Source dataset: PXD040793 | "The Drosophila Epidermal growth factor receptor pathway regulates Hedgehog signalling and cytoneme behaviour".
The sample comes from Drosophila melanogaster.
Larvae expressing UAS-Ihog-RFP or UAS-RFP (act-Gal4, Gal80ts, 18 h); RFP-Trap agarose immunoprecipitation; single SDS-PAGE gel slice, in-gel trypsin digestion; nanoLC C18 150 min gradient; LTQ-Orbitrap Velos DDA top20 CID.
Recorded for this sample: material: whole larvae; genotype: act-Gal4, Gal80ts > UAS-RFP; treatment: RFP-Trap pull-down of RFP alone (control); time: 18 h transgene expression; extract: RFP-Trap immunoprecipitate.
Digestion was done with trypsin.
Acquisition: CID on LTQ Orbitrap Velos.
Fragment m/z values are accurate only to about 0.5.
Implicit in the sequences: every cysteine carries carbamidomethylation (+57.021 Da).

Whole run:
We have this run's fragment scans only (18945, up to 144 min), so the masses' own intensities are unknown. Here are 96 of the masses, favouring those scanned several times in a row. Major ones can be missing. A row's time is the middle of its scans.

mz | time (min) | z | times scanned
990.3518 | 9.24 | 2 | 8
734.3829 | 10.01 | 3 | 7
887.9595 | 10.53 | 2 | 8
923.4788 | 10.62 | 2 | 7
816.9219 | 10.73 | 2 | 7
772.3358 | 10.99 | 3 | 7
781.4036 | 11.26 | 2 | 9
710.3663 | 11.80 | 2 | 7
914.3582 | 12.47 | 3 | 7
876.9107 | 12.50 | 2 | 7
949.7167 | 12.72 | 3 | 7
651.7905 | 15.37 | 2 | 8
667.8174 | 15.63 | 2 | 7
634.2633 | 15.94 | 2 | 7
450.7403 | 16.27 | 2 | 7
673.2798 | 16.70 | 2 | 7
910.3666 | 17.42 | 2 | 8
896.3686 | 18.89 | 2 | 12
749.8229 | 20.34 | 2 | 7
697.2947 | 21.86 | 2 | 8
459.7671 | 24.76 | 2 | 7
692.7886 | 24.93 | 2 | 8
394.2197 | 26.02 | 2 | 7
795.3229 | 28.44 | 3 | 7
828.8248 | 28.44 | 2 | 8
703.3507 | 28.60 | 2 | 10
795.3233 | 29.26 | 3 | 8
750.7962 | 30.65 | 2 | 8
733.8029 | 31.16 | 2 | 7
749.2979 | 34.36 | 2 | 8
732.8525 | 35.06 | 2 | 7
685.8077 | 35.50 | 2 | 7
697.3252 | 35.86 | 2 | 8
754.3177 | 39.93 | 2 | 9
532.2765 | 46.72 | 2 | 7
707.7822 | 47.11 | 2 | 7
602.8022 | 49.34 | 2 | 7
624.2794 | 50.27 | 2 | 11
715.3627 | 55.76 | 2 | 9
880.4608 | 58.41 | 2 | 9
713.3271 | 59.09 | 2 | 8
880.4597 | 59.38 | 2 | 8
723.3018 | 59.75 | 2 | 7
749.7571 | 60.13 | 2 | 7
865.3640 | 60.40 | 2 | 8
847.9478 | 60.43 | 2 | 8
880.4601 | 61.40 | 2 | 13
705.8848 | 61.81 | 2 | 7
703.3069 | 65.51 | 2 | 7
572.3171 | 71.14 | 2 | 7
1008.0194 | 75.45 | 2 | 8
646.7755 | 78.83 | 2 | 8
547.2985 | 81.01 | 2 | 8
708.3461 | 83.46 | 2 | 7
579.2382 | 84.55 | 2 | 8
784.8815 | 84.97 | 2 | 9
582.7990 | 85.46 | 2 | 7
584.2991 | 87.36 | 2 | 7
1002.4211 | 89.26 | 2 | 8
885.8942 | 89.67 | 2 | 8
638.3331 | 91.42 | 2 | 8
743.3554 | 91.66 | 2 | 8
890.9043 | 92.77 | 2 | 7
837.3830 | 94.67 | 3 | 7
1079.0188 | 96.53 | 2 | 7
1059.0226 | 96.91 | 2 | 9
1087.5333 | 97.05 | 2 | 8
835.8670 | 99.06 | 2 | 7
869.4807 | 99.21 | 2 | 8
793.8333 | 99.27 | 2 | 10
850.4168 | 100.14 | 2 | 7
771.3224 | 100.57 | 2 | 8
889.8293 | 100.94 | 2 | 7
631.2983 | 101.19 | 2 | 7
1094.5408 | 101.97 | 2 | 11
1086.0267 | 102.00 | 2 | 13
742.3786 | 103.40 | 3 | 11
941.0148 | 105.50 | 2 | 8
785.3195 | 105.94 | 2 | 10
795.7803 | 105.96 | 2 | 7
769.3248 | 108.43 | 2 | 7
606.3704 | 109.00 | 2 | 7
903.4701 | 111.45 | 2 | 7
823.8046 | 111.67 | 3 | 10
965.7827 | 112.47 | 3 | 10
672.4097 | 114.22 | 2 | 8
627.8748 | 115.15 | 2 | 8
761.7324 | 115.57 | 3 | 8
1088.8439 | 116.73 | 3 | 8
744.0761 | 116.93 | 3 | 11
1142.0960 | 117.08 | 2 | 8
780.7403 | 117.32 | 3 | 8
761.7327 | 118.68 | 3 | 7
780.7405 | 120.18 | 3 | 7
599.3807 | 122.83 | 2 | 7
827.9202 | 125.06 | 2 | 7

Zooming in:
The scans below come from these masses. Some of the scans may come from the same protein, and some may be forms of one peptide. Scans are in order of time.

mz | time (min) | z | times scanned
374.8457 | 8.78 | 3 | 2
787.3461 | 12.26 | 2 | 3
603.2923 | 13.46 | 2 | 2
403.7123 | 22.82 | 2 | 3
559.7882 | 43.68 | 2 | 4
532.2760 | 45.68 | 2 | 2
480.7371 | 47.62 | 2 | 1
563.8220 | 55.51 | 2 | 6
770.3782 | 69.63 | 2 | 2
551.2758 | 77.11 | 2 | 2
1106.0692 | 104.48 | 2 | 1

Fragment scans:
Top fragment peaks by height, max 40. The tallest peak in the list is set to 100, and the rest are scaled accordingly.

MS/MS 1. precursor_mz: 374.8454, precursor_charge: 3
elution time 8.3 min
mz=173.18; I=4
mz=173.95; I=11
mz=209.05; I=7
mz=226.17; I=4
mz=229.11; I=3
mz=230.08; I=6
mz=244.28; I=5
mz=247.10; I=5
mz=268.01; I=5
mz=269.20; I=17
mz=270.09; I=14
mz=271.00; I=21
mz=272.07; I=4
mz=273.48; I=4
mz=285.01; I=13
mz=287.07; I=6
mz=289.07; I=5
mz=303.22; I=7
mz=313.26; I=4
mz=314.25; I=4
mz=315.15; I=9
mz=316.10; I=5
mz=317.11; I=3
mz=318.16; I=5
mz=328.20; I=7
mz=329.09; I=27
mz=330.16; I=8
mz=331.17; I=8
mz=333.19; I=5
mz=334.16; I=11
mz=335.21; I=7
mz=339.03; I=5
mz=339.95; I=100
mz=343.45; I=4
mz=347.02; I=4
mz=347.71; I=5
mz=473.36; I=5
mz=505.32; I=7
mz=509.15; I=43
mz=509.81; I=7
Interpreted peaks: none
Peptide: not identified

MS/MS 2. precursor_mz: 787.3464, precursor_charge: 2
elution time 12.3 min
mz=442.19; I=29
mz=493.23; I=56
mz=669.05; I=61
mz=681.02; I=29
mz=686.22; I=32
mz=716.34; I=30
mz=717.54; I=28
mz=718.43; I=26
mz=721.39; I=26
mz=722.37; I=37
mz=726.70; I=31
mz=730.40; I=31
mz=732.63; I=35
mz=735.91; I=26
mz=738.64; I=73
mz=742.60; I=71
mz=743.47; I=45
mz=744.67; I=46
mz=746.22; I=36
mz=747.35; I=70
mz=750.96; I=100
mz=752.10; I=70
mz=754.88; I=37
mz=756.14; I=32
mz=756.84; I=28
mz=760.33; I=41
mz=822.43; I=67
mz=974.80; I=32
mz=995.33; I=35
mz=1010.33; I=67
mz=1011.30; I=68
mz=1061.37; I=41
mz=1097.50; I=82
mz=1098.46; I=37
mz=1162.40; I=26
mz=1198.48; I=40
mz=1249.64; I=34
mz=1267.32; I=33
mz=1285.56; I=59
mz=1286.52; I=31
Interpreted peaks: 493.23 y5, 721.39 y7, 730.40 y15²⁺, 822.43 y8, 1010.33 y10, 1097.50 y11, 1098.46 y11 iso1, 1198.48 y12, 1285.56 y13, 1286.52 y13 iso1
Peptide: NSSSTSSTTDLDSGSK
P(correct): 99%

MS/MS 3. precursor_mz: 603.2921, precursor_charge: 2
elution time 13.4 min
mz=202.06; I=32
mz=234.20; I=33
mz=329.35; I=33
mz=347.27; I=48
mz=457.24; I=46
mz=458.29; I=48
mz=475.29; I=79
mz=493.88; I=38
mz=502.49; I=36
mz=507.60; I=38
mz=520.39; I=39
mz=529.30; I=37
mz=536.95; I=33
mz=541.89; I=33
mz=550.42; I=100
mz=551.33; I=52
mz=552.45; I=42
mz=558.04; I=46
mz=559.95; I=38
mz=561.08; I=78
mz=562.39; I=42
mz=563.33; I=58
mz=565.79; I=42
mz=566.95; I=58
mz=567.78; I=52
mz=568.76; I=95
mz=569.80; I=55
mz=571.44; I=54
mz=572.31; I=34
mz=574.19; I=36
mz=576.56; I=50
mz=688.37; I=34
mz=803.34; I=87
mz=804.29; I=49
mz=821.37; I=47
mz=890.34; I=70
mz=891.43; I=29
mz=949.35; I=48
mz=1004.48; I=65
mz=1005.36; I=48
Interpreted peaks: 202.06 b2, 234.20 y2, 347.27 y3, 475.29 y4, 559.95 y10²⁺, 574.19 y5, 688.37 y6, 803.34 y7, 804.29 y7 iso1, 890.34 y8, 891.43 y8 iso1, 1004.48 y9, 1005.36 y9 iso1
Peptide: SNNSDNVQLSK
P(correct): 99%

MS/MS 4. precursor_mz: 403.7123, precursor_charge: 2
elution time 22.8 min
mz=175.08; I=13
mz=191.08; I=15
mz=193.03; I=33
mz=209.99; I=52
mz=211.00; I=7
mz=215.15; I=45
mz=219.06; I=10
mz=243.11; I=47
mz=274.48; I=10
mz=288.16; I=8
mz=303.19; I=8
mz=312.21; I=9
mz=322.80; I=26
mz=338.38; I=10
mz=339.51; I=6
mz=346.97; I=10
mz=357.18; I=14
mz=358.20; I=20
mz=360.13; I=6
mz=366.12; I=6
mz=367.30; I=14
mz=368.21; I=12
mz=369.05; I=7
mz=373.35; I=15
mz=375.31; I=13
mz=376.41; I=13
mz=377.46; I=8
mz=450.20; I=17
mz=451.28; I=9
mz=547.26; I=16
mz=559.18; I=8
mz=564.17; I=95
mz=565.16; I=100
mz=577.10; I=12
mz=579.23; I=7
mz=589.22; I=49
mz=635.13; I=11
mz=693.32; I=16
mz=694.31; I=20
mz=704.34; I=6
Interpreted peaks: 175.08 y1, 338.38 y2 or y6-H2O²⁺, 693.32 y6
Peptide: LGSNPYR
P(correct): 90%

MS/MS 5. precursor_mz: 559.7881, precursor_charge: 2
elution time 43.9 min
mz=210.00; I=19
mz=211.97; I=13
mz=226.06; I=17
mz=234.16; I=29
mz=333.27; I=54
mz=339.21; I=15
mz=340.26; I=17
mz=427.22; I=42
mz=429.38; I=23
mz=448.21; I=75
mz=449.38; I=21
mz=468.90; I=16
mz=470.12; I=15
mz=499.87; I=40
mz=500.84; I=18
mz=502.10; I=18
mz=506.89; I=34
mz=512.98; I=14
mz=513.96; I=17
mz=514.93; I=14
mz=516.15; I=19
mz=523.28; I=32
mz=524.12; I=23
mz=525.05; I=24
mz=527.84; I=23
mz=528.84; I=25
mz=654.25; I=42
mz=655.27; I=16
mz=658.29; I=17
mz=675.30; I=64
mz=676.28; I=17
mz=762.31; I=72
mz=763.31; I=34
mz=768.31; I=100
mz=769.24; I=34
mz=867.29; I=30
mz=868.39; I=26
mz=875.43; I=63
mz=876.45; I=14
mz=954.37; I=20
Interpreted peaks: 226.06 b2-H2O, 234.16 y2, 333.27 y3, 339.21 b3-H2O, 340.26 b3-NH3, 427.22 b4-NH3, 429.38 y8-H2O²⁺, 448.21 y4, 449.38 y4 iso1, 654.25 b6-NH3, 655.27 b6-NH3 iso1, 658.29 y6-NH3, 675.30 y6, 676.28 y6 iso1, 762.31 y7, 763.31 y7 iso1, 768.31 b7-H2O, 769.24 b7-H2O iso1, 875.43 y8, 876.45 y8 iso1, 954.37 b9-H2O
Peptide: QDLSNLDVSK
P(correct): 99%

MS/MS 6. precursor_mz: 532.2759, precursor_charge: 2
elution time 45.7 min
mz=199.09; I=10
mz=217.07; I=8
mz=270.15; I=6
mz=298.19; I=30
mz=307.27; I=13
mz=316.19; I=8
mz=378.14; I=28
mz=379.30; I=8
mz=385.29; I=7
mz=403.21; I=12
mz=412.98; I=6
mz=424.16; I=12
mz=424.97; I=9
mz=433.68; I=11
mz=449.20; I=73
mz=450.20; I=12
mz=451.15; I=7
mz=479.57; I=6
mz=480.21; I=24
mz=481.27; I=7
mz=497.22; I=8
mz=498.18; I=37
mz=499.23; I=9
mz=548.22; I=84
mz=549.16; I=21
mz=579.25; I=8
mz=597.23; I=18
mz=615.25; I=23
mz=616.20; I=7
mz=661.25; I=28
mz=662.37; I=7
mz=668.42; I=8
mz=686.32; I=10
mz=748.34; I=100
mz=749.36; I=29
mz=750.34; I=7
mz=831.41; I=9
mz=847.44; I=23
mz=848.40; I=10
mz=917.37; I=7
Interpreted peaks: 199.09 b2-H2O, 217.07 b2, 298.19 b3-H2O, 316.19 b3, 378.14 y3, 379.30 y3 iso1, 385.29 b4-H2O, 403.21 b4, 424.16 y8²⁺, 449.20 y4, 450.20 y4 iso1, 498.18 b5-H2O, 499.23 b5-H2O iso1, 548.22 y5, 549.16 y5 iso1, 597.23 b6-H2O, 615.25 b6, 616.20 b6 iso1, 661.25 y6, 662.37 y6 iso1, 668.42 b7-H2O, 686.32 b7, 748.34 y7, 749.36 y7 iso1, 847.44 y8, 848.40 y8 iso1, 917.37 b9
Peptide: DTVSLVAACK
P(correct): 99%

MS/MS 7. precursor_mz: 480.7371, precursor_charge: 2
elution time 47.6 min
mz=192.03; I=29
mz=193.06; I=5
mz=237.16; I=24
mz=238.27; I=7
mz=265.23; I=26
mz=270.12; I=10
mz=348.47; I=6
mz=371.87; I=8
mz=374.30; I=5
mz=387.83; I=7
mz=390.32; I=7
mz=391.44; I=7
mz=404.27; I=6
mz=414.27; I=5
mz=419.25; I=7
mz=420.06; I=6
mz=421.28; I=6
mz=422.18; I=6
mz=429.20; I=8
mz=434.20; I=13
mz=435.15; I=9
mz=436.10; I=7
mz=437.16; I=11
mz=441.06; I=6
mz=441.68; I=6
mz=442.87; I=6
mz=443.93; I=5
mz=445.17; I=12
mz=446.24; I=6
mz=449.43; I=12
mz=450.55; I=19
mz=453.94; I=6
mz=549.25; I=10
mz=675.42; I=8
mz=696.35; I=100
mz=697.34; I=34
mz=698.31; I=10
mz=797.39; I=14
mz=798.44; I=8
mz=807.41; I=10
Interpreted peaks: 237.16 a2, 265.23 b2, 434.20 y4, 549.25 y5, 696.35 y6, 697.34 y6 iso1, 797.39 y7, 798.44 y7 iso1
Peptide: YTFDSVTK
P(correct): 99%

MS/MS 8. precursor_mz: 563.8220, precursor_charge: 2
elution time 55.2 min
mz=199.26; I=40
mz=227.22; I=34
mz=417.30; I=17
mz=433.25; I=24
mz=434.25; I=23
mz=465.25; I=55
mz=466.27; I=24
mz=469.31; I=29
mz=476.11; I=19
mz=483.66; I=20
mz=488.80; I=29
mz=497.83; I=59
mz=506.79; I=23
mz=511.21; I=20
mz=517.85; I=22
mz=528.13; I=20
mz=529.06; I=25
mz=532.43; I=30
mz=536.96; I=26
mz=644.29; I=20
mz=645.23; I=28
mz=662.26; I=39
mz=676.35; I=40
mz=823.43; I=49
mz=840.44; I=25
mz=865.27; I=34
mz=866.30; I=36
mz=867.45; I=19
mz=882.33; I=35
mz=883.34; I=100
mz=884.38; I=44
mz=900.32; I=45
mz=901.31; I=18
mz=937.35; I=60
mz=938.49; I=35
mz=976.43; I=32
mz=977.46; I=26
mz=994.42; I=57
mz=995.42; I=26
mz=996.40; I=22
Interpreted peaks: none
Peptide: no reliable match

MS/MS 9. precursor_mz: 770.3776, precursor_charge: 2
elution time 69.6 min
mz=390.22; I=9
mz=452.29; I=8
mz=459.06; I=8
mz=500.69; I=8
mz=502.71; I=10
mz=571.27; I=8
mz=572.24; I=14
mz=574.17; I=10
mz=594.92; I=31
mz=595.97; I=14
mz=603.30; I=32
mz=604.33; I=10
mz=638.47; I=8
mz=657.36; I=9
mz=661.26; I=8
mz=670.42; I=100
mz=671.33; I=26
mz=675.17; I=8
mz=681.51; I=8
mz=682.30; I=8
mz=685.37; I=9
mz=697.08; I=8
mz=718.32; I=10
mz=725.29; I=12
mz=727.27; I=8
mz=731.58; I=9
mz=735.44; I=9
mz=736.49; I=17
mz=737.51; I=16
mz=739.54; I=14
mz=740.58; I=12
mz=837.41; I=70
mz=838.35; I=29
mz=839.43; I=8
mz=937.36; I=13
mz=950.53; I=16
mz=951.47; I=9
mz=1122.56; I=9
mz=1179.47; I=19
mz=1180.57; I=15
Interpreted peaks: 390.22 a4, 572.24 b6-H2O, 603.30 y5, 604.33 y5 iso1, 661.26 y12-H2O²⁺, 670.42 y12²⁺, 727.27 y13²⁺, 837.41 y7, 838.35 y7 iso1, 937.36 b9, 950.53 y8, 951.47 y8 iso1, 1122.56 y10, 1179.47 b11 or y11
Peptide: SICGGDIAYNQITK
P(correct): 99%

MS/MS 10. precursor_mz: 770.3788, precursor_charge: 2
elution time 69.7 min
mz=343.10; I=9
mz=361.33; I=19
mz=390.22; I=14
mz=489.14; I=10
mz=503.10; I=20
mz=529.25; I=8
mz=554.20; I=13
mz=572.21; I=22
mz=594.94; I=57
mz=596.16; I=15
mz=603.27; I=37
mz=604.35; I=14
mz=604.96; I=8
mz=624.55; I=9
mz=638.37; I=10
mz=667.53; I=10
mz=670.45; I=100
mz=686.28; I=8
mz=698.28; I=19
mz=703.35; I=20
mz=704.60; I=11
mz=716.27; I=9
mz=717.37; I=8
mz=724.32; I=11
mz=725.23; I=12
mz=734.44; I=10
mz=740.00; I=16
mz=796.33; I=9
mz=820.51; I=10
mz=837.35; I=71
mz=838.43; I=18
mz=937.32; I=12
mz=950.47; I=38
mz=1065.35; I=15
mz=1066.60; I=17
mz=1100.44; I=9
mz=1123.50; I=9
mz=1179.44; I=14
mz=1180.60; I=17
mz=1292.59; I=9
The same precursor as scan 9 and at about the same time. Recurring here: scan 9's b9, y5, y7, y8 and y12²⁺.
Interpreted peaks: 343.10 b3-H2O or y3-H2O, 361.33 y3, 390.22 a4, 489.14 y4, 572.21 b6-H2O, 603.27 y5, 604.35 y5 iso1, 670.45 y12²⁺, 703.35 b7, 837.35 y7, 838.43 y7 iso1, 937.32 b9, 950.47 y8, 1065.35 y9, 1179.44 y11 or b11, 1292.59 b12
Peptide: SICGGDIAYNQITK
P(correct): 99%

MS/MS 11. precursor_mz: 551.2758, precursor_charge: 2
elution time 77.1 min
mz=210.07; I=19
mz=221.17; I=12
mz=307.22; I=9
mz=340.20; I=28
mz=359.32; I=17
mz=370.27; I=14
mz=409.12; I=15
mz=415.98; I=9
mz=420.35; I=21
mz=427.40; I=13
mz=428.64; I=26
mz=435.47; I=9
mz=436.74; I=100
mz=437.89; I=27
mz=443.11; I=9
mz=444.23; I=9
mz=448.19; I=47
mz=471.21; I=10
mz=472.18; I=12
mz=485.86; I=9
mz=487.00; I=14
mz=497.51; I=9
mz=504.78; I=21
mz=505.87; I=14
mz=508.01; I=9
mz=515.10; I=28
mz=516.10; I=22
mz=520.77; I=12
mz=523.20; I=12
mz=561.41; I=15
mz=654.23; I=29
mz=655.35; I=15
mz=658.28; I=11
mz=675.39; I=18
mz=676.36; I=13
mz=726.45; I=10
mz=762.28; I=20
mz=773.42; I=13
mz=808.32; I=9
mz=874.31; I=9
Against scan 5, this peptide measures about 17.02 Da lighter. Shared peaks include that scan's y4, y6 and y7.
Interpreted peaks: 210.07 b2-NH3, 340.20 b3, 409.12 b4-H2O, 448.19 y4, 523.20 b5-H2O, 561.41 y5, 654.23 b6, 655.35 b6 iso1, 675.39 y6, 762.28 y7
Peptide: [-17.0265]-QDLSNLDVSK
P(correct): 99%

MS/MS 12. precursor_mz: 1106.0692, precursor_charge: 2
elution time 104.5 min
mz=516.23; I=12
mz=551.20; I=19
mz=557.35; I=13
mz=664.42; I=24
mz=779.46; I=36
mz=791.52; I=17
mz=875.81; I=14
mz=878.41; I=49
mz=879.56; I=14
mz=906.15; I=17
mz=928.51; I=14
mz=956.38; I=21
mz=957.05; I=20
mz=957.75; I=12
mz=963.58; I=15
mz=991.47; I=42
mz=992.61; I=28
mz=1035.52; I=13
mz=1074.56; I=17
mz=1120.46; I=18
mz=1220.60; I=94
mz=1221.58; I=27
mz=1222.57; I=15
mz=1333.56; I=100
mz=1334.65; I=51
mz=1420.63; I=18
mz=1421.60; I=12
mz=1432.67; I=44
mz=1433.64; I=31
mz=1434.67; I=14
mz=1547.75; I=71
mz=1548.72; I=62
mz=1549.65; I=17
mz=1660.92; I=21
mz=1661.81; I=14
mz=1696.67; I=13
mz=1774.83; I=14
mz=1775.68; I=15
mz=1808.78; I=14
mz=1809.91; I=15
Interpreted peaks: 551.20 b5, 664.42 b6, 779.46 y6, 878.41 y7, 879.56 y7 iso1, 1333.56 b11, 1334.65 b11 iso1, 1432.67 b12, 1433.64 b12 iso1, 1547.75 y12, 1548.72 y12 iso1, 1660.92 y13, 1661.81 y13 iso1
Peptide: KLHGDLMYLYVVTMEDKR
P(correct): 90%

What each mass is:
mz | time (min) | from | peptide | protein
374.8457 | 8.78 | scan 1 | unlabelled | -
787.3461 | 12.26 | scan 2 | NSSSTSSTTDLDSGSK | sno
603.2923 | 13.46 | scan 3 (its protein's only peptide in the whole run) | SNNSDNVQLSK | Ythdc1 (rests on one peptide)
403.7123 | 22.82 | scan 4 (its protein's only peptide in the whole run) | LGSNPYR | mEFG1 (rests on one peptide)
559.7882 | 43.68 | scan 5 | QDLSNLDVSK | eIF2gamma (or a close relative)
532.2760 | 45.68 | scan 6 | DTVSLVAACK | Carmine, isoform A (O76928)
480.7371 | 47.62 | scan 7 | YTFDSVTK | Carmine, isoform A (O76928)
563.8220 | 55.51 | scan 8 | unlabelled | -
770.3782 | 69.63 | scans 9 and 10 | SICGGDIAYNQITK | CLIP domain-containing serine protease (Q4V3X9)
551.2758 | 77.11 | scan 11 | [-17.0265]-QDLSNLDVSK | eIF2gamma (or a close relative)
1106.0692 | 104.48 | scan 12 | KLHGDLMYLYVVTMEDKR | clu

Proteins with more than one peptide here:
- Scans 6 and 7: 2 peptides of Carmine, isoform A (cm, O76928). These scans cover residues 60-69 and 327-334 of its 415 residues.